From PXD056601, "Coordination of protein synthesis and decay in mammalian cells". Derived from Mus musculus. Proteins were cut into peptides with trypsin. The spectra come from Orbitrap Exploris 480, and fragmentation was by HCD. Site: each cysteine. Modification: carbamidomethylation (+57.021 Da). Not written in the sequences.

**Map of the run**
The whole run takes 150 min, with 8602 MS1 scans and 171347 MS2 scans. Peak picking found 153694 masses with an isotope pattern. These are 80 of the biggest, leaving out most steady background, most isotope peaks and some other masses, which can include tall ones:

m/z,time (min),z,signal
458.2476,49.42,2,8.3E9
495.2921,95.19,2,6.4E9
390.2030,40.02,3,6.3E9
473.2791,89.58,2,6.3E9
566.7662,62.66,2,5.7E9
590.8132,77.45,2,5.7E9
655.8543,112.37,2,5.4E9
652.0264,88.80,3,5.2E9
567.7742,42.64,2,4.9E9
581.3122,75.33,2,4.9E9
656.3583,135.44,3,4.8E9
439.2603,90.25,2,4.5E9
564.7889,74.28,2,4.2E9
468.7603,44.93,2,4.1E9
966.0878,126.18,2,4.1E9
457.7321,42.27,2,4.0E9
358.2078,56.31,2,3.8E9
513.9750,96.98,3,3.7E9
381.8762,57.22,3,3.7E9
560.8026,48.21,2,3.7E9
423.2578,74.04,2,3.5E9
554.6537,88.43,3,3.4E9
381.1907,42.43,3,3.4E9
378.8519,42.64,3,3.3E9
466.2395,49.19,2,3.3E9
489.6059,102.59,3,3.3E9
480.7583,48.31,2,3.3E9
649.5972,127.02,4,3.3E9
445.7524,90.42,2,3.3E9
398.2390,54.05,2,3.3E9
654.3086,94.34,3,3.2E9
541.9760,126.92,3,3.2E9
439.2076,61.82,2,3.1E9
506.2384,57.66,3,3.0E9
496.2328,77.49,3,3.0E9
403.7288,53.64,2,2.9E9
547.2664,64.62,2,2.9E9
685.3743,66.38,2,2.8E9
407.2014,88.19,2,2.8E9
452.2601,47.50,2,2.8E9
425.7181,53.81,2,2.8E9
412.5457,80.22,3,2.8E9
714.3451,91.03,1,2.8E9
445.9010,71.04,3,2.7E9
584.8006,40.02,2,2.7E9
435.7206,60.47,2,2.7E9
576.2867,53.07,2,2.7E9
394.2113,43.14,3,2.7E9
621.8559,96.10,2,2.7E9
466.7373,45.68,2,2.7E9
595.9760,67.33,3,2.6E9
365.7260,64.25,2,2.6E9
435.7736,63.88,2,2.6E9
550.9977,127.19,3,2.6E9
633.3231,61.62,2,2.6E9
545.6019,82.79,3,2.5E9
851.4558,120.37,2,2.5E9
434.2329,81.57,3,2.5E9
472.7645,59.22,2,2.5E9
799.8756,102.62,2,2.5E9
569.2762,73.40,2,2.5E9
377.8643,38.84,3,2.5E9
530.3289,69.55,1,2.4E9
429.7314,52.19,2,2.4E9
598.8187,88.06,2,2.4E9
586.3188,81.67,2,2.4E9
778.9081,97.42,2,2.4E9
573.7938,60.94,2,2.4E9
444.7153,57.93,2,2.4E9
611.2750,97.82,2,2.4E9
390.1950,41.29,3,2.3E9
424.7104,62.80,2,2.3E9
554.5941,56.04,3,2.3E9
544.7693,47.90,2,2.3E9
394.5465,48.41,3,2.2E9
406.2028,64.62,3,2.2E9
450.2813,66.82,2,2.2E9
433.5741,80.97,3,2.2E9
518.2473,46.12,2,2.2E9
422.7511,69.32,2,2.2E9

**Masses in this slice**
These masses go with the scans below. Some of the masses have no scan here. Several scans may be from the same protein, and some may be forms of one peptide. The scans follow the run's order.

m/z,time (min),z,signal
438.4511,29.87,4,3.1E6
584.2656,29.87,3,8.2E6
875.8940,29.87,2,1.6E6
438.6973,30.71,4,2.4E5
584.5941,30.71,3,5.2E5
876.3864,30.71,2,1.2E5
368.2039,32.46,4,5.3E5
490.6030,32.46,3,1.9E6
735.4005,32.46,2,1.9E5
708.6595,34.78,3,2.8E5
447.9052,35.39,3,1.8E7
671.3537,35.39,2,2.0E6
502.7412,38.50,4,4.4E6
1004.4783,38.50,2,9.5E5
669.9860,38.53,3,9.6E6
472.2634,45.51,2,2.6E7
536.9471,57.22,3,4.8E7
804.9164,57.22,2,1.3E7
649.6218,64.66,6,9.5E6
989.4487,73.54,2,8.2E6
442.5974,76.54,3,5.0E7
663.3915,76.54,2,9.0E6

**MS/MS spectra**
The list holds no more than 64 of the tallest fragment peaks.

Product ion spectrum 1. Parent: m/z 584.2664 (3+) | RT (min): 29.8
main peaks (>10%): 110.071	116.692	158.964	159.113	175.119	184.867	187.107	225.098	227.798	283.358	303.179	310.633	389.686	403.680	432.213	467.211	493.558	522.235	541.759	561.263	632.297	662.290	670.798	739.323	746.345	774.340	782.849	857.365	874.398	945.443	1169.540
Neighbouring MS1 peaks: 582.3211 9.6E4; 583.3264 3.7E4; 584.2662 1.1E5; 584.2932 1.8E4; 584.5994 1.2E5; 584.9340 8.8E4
First choice: SVSHGSNHAQNAEEQR - firm, 99%
Assigned peaks: 175.119 (y1 +R), 303.179 (y2 +Q), 432.213 (y3 +E), 561.263 (y4 +E), 632.297 (y5 +A), 746.345 (y6 +N), 874.398 (y7 +Q), 945.443 (y8 +A), 541.759 (y9^2 +H), 670.798 (y12^2 +GSN), 739.323 (y13^2 +H), 782.849 (y14^2 +S), 522.235 (y14^3), 187.107 (b2 +SV), 403.680 (b8^2), 857.365 (y7-17), 662.290 (y12-17^2), 774.340 (y14-17^2), 159.113 (a2), 225.098 (int SH), 110.071 (imm H)

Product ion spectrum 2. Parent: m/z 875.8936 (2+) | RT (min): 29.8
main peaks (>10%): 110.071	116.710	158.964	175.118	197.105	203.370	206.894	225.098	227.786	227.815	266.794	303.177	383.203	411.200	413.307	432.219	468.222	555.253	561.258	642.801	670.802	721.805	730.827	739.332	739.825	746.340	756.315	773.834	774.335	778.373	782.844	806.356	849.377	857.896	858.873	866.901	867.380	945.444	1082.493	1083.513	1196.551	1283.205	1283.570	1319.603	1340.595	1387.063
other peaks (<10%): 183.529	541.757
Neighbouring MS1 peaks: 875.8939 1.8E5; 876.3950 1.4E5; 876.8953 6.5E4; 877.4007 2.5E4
Same neutral mass as scan 1, in a different charge state and at about the same time. Shared peaks include that scan's y3, y4, y6, y8, y9^2, y12^2, y13^2 and y14^2.
First choice: SVSHGSNHAQNAEEQR - firm, 99%
Assigned peaks: 175.118 (y1 +R), 303.177 (y2 +Q), 432.219 (y3 +E), 561.258 (y4 +E), 746.340 (y6 +NA), 945.444 (y8 +AQ), 1082.493 (y9 +H), 541.757 (y9^2), 1196.551 (y10 +N), 1283.570 (y11 +S), 1340.595 (y12 +G), 670.802 (y12^2), 739.332 (y13^2 +H), 782.844 (y14^2 +S), 411.200 (b4), 468.222 (b5 +G), 555.253 (b6 +S), 806.356 (b8 +NH), 730.827 (y13-17^2), 773.834 (y14-18^2), 774.335 (y14-17^2), 383.203 (a4), 866.901 (prec-18^2), 867.380 (prec-17^2), 197.105 (int SH-28), 225.098 (int SH), 110.071 (imm H)

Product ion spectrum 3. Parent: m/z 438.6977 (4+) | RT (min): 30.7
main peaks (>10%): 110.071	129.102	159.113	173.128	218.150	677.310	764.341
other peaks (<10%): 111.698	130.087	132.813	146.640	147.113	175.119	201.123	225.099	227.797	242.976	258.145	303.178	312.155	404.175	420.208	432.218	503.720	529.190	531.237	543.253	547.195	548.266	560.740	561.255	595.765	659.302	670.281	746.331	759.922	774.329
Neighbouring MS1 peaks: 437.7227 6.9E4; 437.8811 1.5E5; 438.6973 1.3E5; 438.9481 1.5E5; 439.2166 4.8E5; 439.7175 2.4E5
Compared with scan 1, the neutral mass is about 0.98 Da heavier. Shared peaks include scan 1's y1, y2, y3, y4 and y6. Shifted by that mass, divided by the ion's charge: scan 1's b8^2 to 404.175.
First choice: SVSHGSN(deam)HAQNAEEQR - good, 85%
Assigned peaks: 175.119 (y1 +R), 303.178 (y2 +Q), 432.218 (y3 +E), 561.255 (y4 +E), 746.331 (y6 +NA), 670.281 (b7), 404.175 (b8^2 +H), 503.720 (b10^2 +AQ), 560.740 (b11^2 +N), 543.253 (y4-18), 774.329 (y14-18^2), 159.113 (a2), 110.071 (imm H)

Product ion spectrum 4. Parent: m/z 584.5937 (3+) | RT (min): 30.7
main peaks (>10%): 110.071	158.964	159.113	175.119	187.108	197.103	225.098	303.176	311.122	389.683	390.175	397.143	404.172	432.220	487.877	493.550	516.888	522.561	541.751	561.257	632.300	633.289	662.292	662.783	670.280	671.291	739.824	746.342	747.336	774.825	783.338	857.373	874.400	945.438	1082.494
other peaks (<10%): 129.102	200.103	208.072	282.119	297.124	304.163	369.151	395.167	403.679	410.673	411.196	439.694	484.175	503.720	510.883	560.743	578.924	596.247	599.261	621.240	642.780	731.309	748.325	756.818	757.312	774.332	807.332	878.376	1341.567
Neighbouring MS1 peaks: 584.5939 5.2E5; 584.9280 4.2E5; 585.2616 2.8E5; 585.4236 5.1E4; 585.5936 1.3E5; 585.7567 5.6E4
The same neutral mass as scan 3, in a different charge state and at about the same time. Recurring here: scan 3's b8^2, b10^2, b11^2, y1, y2, y3, y4 and y6.
First choice: SVSHGSN(deam)HAQNAEEQR - firm, 98%
Assigned peaks: 175.119 (y1 +R), 303.176 (y2 +Q), 432.220 (y3 +E), 561.257 (y4 +E), 632.300 (y5 +A), 746.342 (y6 +N), 874.400 (y7 +Q), 945.438 (y8 +A), 1082.494 (y9 +H), 541.751 (y9^2), 599.261 (y10^2 +N(deam)), 642.780 (y11^2 +S), 1341.567 (y12 +G), 671.291 (y12^2), 739.824 (y13^2 +H), 493.550 (y13^3), 783.338 (y14^2 +S), 522.561 (y14^3), 187.108 (b2 +SV), 411.196 (b4 +SH), 670.280 (b7 +GSN(deam)), 807.332 (b8 +H), 404.172 (b8^2), 878.376 (b9 +A), 439.694 (b9^2), 503.720 (b10^2 +Q), 560.743 (b11^2 +N), 857.373 (y7-17), 662.292 (y12-18^2), 662.783 (y12-17^2), 731.309 (y13-17^2), 774.332 (y14-18^2), 774.825 (y14-17^2), 395.167 (b8-18^2), 159.113 (a2), 578.924 (prec-17^3), 197.103 (int SH-28), 200.103 (int AQ), 225.098 (int SH), 282.119 (int SHG), 369.151 (int SHGS), 397.143 (int HGSN(deam)), 110.071 (imm H)

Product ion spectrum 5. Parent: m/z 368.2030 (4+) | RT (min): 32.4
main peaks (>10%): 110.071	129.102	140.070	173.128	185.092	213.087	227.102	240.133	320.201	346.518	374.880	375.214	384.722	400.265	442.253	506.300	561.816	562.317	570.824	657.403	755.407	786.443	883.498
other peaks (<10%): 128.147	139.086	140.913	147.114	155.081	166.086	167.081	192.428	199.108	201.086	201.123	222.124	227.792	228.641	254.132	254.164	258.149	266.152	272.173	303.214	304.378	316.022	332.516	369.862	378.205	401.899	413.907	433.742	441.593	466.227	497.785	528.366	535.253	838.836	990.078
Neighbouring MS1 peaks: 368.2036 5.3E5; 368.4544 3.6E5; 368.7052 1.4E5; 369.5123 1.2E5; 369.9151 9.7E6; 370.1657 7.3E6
First choice: ETVEKPEEKPRK - firm, 99%
Assigned peaks: 147.114 (y1 +K), 303.214 (y2 +R), 400.265 (y3 +P), 528.366 (y4 +K), 657.403 (y5 +E), 786.443 (y6 +E), 883.498 (y7 +P), 442.253 (y7^2), 506.300 (y8^2 +K), 570.824 (y9^2 +E), 413.907 (y10^3 +V), 129.102 (y1-18), 320.201 (y5-18^2), 384.722 (y6-18^2), 433.742 (y7-17^2), 497.785 (y8-17^2), 561.816 (y9-18^2), 213.087 (b2-18), 562.317 (y9-18^2 isotope)

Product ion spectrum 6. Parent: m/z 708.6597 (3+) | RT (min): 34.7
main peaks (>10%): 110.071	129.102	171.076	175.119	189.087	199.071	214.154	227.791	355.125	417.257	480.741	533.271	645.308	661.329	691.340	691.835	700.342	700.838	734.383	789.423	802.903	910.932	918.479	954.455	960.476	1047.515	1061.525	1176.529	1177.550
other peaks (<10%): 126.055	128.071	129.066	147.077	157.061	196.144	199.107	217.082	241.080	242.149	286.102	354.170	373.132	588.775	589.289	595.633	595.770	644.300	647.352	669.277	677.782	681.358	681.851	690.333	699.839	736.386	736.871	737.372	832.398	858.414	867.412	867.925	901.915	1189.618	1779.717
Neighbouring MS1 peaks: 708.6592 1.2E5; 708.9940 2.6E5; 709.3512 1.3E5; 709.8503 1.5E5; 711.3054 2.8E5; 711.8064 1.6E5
First choice: ESSSEDQTAKTPESTENRK - firm, 99%
Assigned peaks: 417.257 (y3 +NRK), 647.352 (y5 +TE), 734.383 (y6 +S), 960.476 (y8 +PE), 480.741 (y8^2), 1061.525 (y9 +T), 1189.618 (y10 +K), 681.358 (y12^2 +TA), 802.903 (y14^2 +DQ), 867.412 (y15^2 +E), 910.932 (y16^2 +S), 954.455 (y17^2 +S), 217.082 (b2 +ES), 129.102 (y1-18), 736.386 (y13-18^2), 736.871 (y13-17^2), 858.414 (y15-18^2), 901.915 (y16-18^2), 199.071 (b2-18), 286.102 (b3-18), 373.132 (b4-18), 189.087 (a2), 737.372 (y13-17^2 isotope)

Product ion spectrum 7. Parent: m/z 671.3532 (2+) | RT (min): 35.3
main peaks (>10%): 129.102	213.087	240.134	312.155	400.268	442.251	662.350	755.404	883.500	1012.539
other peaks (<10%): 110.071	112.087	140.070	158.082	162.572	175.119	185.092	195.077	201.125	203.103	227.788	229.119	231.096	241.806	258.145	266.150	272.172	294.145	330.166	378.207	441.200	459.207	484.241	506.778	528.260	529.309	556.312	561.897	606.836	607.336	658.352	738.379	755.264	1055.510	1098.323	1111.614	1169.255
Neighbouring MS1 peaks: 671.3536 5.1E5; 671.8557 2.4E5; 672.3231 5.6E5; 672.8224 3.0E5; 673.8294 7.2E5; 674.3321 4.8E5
Against scan 5, this peptide measures about 128.09 Da lighter. Shifted by that mass: scan 5's y2 to 175.119 (y1 here), y3 to 272.172 (y2 here), y4 to 400.268 (y3 here), y5 to 529.309 (y4 here), y6 to 658.352 (y5 here).
First choice: ETVEKPEEKPR - firm, 99%
Assigned peaks: 175.119 (y1 +R), 272.172 (y2 +P), 400.268 (y3 +K), 529.309 (y4 +E), 658.352 (y5 +E), 755.404 (y6 +P), 378.207 (y6^2), 883.500 (y7 +K), 442.251 (y7^2), 1012.539 (y8 +E), 506.778 (y8^2), 1111.614 (y9 +V), 556.312 (y9^2), 606.836 (y10^2 +T), 231.096 (b2 +ET), 330.166 (b3 +V), 459.207 (b4 +E), 738.379 (y6-17), 213.087 (b2-18), 312.155 (b3-18), 441.200 (b4-18), 203.103 (a2), 662.350 (prec-18^2), 201.125 (int TV), 229.119 (int VE), 240.134 (int EK-18), 258.145 (int EK), 484.241 (int EKPE), 112.087 (imm R-17), 607.336 (y10^2 isotope)

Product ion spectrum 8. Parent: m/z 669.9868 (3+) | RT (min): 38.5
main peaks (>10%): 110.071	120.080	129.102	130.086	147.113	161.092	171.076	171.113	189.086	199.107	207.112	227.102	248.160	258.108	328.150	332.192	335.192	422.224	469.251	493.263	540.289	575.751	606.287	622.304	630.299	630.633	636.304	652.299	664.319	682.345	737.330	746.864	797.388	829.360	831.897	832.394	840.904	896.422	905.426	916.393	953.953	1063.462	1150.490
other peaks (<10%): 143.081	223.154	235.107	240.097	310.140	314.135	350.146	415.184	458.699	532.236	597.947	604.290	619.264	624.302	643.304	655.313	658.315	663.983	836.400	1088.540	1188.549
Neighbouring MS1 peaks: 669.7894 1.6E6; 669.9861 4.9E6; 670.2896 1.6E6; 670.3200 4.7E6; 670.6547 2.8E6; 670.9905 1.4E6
First choice: TPESTENRKEVDEASSTK - firm, 99%
Assigned peaks: 147.113 (y1 +K), 248.160 (y2 +T), 335.192 (y3 +S), 422.224 (y4 +S), 493.263 (y5 +A), 622.304 (y6 +E), 737.330 (y7 +D), 836.400 (y8 +V), 682.345 (y12^2), 746.864 (y13^2 +E), 797.388 (y14^2 +T), 840.904 (y15^2 +S), 905.426 (y16^2 +E), 953.953 (y17^2 +P), 636.304 (y17^3), 199.107 (b2 +TP), 328.150 (b3 +E), 415.184 (b4 +S), 129.102 (y1-18), 130.086 (y1-17), 604.290 (y6-18), 831.897 (y15-18^2), 832.394 (y15-17^2), 896.422 (y16-18^2), 310.140 (b3-18), 171.113 (a2), 663.983 (prec-18^3), 227.102 (int PE), 314.135 (int PES), 664.319 (prec-18^3 isotope)
Apparently also in the isolation window: TSSFSCEAHNAK [z=2] - 189.086 (b2), 332.192 (y3), 469.251 (y4), 540.289 (y5), 829.360 (y7), 916.393 (y8), 1063.462 (y9), 1150.490 (y10)

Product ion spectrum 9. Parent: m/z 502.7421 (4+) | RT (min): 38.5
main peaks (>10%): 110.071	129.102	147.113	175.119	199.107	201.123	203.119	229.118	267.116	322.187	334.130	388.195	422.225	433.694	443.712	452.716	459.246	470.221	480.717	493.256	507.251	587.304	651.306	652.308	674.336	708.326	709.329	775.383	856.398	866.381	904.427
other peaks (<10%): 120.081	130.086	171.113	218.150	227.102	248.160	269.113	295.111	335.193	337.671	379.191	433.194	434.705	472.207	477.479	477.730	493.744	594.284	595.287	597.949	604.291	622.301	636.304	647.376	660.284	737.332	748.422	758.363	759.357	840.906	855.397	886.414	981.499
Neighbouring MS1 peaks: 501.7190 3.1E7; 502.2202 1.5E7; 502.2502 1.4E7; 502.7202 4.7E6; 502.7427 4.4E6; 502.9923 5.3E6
The same neutral mass as scan 8, in a different charge state and at about the same time. The peaks in common include that scan's y1, y2, y3, y4, y5, y6, y7 and y15^2.
First choice: TPESTENRKEVDEASSTK - good, 90%
Assigned peaks: 147.113 (y1 +K), 248.160 (y2 +T), 335.193 (y3 +S), 422.225 (y4 +S), 493.256 (y5 +A), 622.301 (y6 +E), 737.332 (y7 +D), 840.906 (y15^2), 477.479 (y17^4 +PE), 199.107 (b2 +TP), 636.304 (b11^2), 129.102 (y1-18), 130.086 (y1-17), 604.291 (y6-18), 171.113 (a2), 477.730 (y17^4 isotope)
Apparently also in the isolation window: VETSQHFR [z=2] - 175.119 (y1), 229.118 (b2), 322.187 (y2), 459.246 (y3), 587.304 (y4), 674.336 (y5), 775.383 (y6), 904.427 (y7)

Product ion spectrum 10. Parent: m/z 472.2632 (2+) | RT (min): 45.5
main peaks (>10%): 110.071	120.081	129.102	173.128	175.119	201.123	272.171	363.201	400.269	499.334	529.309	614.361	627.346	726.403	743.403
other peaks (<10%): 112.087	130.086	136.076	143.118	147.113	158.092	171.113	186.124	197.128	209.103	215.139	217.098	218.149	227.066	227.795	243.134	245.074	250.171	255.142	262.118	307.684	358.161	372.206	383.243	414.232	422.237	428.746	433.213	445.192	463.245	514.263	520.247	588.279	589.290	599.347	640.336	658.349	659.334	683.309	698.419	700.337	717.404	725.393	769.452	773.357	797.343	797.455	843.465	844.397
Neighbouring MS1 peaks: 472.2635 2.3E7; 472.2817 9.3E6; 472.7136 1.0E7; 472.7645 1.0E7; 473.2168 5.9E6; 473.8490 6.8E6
First choice: SLEDVKPR - firm, 99%
Assigned peaks: 175.119 (y1 +R), 272.171 (y2 +P), 400.269 (y3 +K), 499.334 (y4 +V), 250.171 (y4^2), 614.361 (y5 +D), 307.684 (y5^2), 743.403 (y6 +E), 372.206 (y6^2), 428.746 (y7^2 +L), 201.123 (b2 +SL), 445.192 (b4 +ED), 158.092 (y1-17), 255.142 (y2-17), 383.243 (y3-17), 725.393 (y6-18), 363.201 (y6-18^2), 173.128 (a2), 215.139 (int LE-28), 243.134 (int LE), 358.161 (int LED), 112.087 (imm R-17)

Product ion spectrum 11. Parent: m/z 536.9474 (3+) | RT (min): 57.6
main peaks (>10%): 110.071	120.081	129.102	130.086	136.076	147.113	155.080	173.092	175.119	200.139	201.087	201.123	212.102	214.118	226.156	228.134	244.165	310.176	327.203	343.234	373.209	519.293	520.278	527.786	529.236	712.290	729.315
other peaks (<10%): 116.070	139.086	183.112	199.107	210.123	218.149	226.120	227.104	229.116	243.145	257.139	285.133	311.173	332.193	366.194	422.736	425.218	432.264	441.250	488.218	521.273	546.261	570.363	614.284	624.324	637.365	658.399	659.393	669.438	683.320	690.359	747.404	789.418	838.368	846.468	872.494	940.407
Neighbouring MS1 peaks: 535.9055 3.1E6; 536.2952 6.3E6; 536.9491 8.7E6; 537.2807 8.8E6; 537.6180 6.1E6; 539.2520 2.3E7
First choice: AENKGNDPNVNIVPK - firm, 99%
Assigned peaks: 147.113 (y1 +K), 244.165 (y2 +P), 343.234 (y3 +V), 570.363 (y5 +NI), 201.087 (b2 +AE), 614.284 (b6), 729.315 (b7 +D), 940.407 (b9 +PN), 129.102 (y1-18), 130.086 (y1-17), 226.156 (y2-18), 425.218 (b4-18), 712.290 (b7-17), 173.092 (a2), 311.173 (int PNV), 327.203 (int VNI), 637.365 (int PNVNIV)

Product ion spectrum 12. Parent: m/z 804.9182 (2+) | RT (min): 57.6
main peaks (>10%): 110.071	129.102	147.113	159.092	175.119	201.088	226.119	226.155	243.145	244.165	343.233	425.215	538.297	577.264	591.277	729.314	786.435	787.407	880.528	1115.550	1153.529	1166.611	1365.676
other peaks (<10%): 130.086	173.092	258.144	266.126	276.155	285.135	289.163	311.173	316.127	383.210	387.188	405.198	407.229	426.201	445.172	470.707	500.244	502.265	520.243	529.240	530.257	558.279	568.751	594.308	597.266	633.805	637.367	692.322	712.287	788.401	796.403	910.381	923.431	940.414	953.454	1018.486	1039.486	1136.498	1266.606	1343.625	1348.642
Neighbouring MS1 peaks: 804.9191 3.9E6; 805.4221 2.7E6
The same neutral mass as scan 11, in a different charge state and at about the same time. Recurring here: that scan's b2, b7, b9, y1, y2 and y3.
First choice: AENKGNDPNVNIVPK - firm, 99%
Assigned peaks: 147.113 (y1 +K), 244.165 (y2 +P), 343.233 (y3 +V), 880.528 (y8), 1166.611 (y11 +GND), 201.088 (b2 +AE), 500.244 (b5 +NKG), 729.314 (b7 +ND), 940.414 (b9 +PN), 470.707 (b9^2), 1039.486 (b10 +V), 520.243 (b10^2), 1153.529 (b11 +N), 577.264 (b11^2), 1266.606 (b12 +I), 633.805 (b12^2), 1365.676 (b13 +V), 129.102 (y1-18), 130.086 (y1-17), 226.155 (y2-18), 425.215 (b4-18), 426.201 (b4-17), 597.266 (b6-17), 712.287 (b7-17), 1136.498 (b11-17), 568.751 (b11-17^2), 1348.642 (b13-17), 173.092 (a2), 796.403 (prec-17^2), 243.145 (int NK), 311.173 (int PNV), 538.297 (int PNVNI), 637.367 (int PNVNIV)

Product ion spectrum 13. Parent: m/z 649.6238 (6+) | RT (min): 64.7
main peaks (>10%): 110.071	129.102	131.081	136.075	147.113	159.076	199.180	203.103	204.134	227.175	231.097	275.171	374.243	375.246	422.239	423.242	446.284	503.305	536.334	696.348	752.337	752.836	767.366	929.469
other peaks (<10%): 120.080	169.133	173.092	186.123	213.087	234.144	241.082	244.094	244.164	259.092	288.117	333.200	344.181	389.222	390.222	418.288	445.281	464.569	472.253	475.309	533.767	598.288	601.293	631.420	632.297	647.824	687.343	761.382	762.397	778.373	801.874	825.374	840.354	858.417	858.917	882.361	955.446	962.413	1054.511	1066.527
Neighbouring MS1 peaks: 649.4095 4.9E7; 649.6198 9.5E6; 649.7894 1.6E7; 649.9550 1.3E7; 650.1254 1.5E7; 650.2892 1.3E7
First choice: SAEETGDARPETAMDHEHMTAAYPVEHSQLETHSK - good, 90%
Assigned peaks: 147.113 (y1 +K), 234.144 (y2 +S), 472.253 (y4 +TH), 601.293 (y5 +E), 929.469 (y8 +SQL), 1066.527 (y9 +H), 533.767 (y9^2), 598.288 (y10^2 +E), 647.824 (y11^2 +V), 696.348 (y12^2 +P), 464.569 (y12^3), 159.076 (b2 +SA), 288.117 (b3 +E), 129.102 (y1-18), 687.343 (y12-18^2), 131.081 (a2), 244.094 (int GDA), 344.181 (int LET), 110.071 (imm H), 136.075 (imm Y)

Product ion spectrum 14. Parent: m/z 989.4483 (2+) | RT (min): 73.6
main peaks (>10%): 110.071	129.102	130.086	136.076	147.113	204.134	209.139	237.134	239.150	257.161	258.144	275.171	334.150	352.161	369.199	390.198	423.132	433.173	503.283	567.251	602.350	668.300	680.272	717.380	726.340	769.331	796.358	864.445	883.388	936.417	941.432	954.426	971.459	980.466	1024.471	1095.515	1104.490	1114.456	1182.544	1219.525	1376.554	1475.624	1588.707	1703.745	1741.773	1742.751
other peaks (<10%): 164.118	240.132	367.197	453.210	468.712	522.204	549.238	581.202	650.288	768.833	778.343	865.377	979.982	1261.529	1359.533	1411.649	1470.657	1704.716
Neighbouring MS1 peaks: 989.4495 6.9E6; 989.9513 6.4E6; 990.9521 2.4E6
First choice: HVDTNTQSACFDVIDQK - firm, 99%
Assigned peaks: 147.113 (y1 +K), 275.171 (y2 +Q), 390.198 (y3 +D), 503.283 (y4 +I), 602.350 (y5 +V), 717.380 (y6 +D), 864.445 (y7 +F), 1024.471 (y8 +C), 1095.515 (y9 +A), 1182.544 (y10 +S), 1411.649 (y12 +TQ), 1741.773 (y15 +DTN), 237.134 (b2 +HV), 352.161 (b3 +D), 453.210 (b4 +T), 567.251 (b5 +N), 668.300 (b6 +T), 796.358 (b7 +Q), 883.388 (b8 +S), 954.426 (b9 +A), 1114.456 (b10 +C), 1261.529 (b11 +F), 1376.554 (b12 +D), 1475.624 (b13 +V), 1588.707 (b14 +I), 1703.745 (b15 +D), 129.102 (y1-18), 130.086 (y1-17), 257.161 (y2-18), 258.144 (y2-17), 334.150 (b3-18), 549.238 (b5-18), 650.288 (b6-18), 778.343 (b7-18), 865.377 (b8-18), 936.417 (b9-18), 468.712 (b9-18^2), 1359.533 (b12-17), 680.272 (b12-17^2), 209.139 (a2), 423.132 (int CFD), 522.204 (int CFDV), 110.071 (imm H)

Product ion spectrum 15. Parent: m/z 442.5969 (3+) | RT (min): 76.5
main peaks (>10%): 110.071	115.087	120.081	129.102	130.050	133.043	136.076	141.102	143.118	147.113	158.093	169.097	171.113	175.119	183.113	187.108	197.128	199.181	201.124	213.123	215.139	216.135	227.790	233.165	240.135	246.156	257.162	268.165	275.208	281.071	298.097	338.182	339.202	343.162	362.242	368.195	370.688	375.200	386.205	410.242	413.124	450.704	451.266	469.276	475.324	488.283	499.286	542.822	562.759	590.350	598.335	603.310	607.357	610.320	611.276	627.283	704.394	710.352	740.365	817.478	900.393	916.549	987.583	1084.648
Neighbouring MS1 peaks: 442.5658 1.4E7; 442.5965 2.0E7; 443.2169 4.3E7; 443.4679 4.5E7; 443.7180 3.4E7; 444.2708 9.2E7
First choice: VAAPAVLNDISKK - firm, 99%
Assigned peaks: 147.113 (y1 +K), 275.208 (y2 +K), 362.242 (y3 +S), 475.324 (y4 +I), 590.350 (y5 +D), 704.394 (y6 +N), 817.478 (y7 +L), 916.549 (y8 +V), 987.583 (y9 +A), 542.822 (y10^2 +P), 171.113 (b2 +VA), 339.202 (b4 +AP), 410.242 (b5 +A), 129.102 (y1-18), 143.118 (a2), 240.135 (int AAP), 268.165 (int PAV), 343.162 (int LND), 610.320 (int PAVLND)
Apparently also in the isolation window: KQELEEICHDLEAR [z=4] - 175.119 (y1), 246.156 (y2), 257.162 (b2), 375.200 (y3), 386.205 (b3), 488.283 (y4), 499.286 (b4), 603.310 (y5), 740.365 (y6), 900.393 (y7)

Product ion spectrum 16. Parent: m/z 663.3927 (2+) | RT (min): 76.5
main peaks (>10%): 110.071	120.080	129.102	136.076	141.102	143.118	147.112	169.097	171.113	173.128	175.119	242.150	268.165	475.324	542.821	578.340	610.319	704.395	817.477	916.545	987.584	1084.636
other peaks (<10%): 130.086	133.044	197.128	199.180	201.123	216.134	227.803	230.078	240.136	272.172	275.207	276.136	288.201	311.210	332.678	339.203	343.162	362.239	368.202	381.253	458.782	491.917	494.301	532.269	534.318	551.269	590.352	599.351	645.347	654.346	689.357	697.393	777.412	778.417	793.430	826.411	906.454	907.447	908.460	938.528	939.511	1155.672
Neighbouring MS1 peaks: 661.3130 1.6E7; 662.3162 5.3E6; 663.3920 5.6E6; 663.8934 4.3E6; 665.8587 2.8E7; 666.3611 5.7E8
Same neutral mass as scan 15, at another charge and at about the same time. The peaks in common include scan 15's y3, y4, y5, y6, y7, y8, y9 and y10^2.
First choice: VAAPAVLNDISKK - firm, 99%
Assigned peaks: 147.112 (y1 +K), 275.207 (y2 +K), 362.239 (y3 +S), 475.324 (y4 +I), 590.352 (y5 +D), 704.395 (y6 +N), 817.477 (y7 +L), 916.545 (y8 +V), 987.584 (y9 +A), 1084.636 (y10 +P), 542.821 (y10^2), 1155.672 (y11 +A), 578.340 (y11^2), 171.113 (b2 +VA), 242.150 (b3 +A), 339.203 (b4 +P), 129.102 (y1-18), 130.086 (y1-17), 143.118 (a2), 311.210 (a4), 141.102 (int AP-28), 169.097 (int AP), 173.128 (int IS-28), 201.123 (int IS), 216.134 (int SK), 230.078 (int ND), 240.136 (int AAP), 268.165 (int PAV), 343.162 (int LND), 610.319 (int PAVLND)

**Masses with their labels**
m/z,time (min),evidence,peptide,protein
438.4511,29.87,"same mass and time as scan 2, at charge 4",SVSHGSNHAQNAEEQR,Prrc2c
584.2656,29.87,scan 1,SVSHGSNHAQNAEEQR,Prrc2c
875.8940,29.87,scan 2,SVSHGSNHAQNAEEQR,Prrc2c
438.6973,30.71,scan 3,SVSHGSN(deam)HAQNAEEQR,Prrc2c
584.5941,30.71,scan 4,SVSHGSN(deam)HAQNAEEQR,Prrc2c
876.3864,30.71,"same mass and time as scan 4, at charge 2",SVSHGSN(deam)HAQNAEEQR,Prrc2c
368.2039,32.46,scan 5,ETVEKPEEKPRK,Prrc2c
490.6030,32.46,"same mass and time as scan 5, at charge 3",ETVEKPEEKPRK,Prrc2c
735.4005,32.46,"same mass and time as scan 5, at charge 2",ETVEKPEEKPRK,Prrc2c
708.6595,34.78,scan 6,ESSSEDQTAKTPESTENRK,Prrc2c
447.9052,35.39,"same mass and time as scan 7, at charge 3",ETVEKPEEKPR,Prrc2c
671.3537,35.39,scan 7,ETVEKPEEKPR,Prrc2c
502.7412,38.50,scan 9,TPESTENRKEVDEASSTK,Prrc2c
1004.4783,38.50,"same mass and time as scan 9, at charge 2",TPESTENRKEVDEASSTK,Prrc2c
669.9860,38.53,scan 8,TPESTENRKEVDEASSTK,Prrc2c
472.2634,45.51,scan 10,SLEDVKPR,Prrc2c
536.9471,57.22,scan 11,AENKGNDPNVNIVPK,Prrc2c
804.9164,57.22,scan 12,AENKGNDPNVNIVPK,Prrc2c
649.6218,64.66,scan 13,SAEETGDARPETAMDHEHMTAAYPVEHSQLETHSK,Prrc2c
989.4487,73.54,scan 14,HVDTNTQSACFDVIDQK,Prrc2c
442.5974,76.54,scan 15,VAAPAVLNDISKK,Prrc2c
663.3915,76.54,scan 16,VAAPAVLNDISKK,Prrc2c

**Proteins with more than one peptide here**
- Scans 1, 2, 3, 4, 5, 6, 7, 8, 9, 10, 11, 12, 13, 14, 15 and 16: 10 peptides of Protein PRRC2C (Prrc2c, Q3TLH4). These scans cover residues 67-81, 348-375, 800-834, 853-877, 899-914, 933-944 and 1948-1960 of its 2846 residues.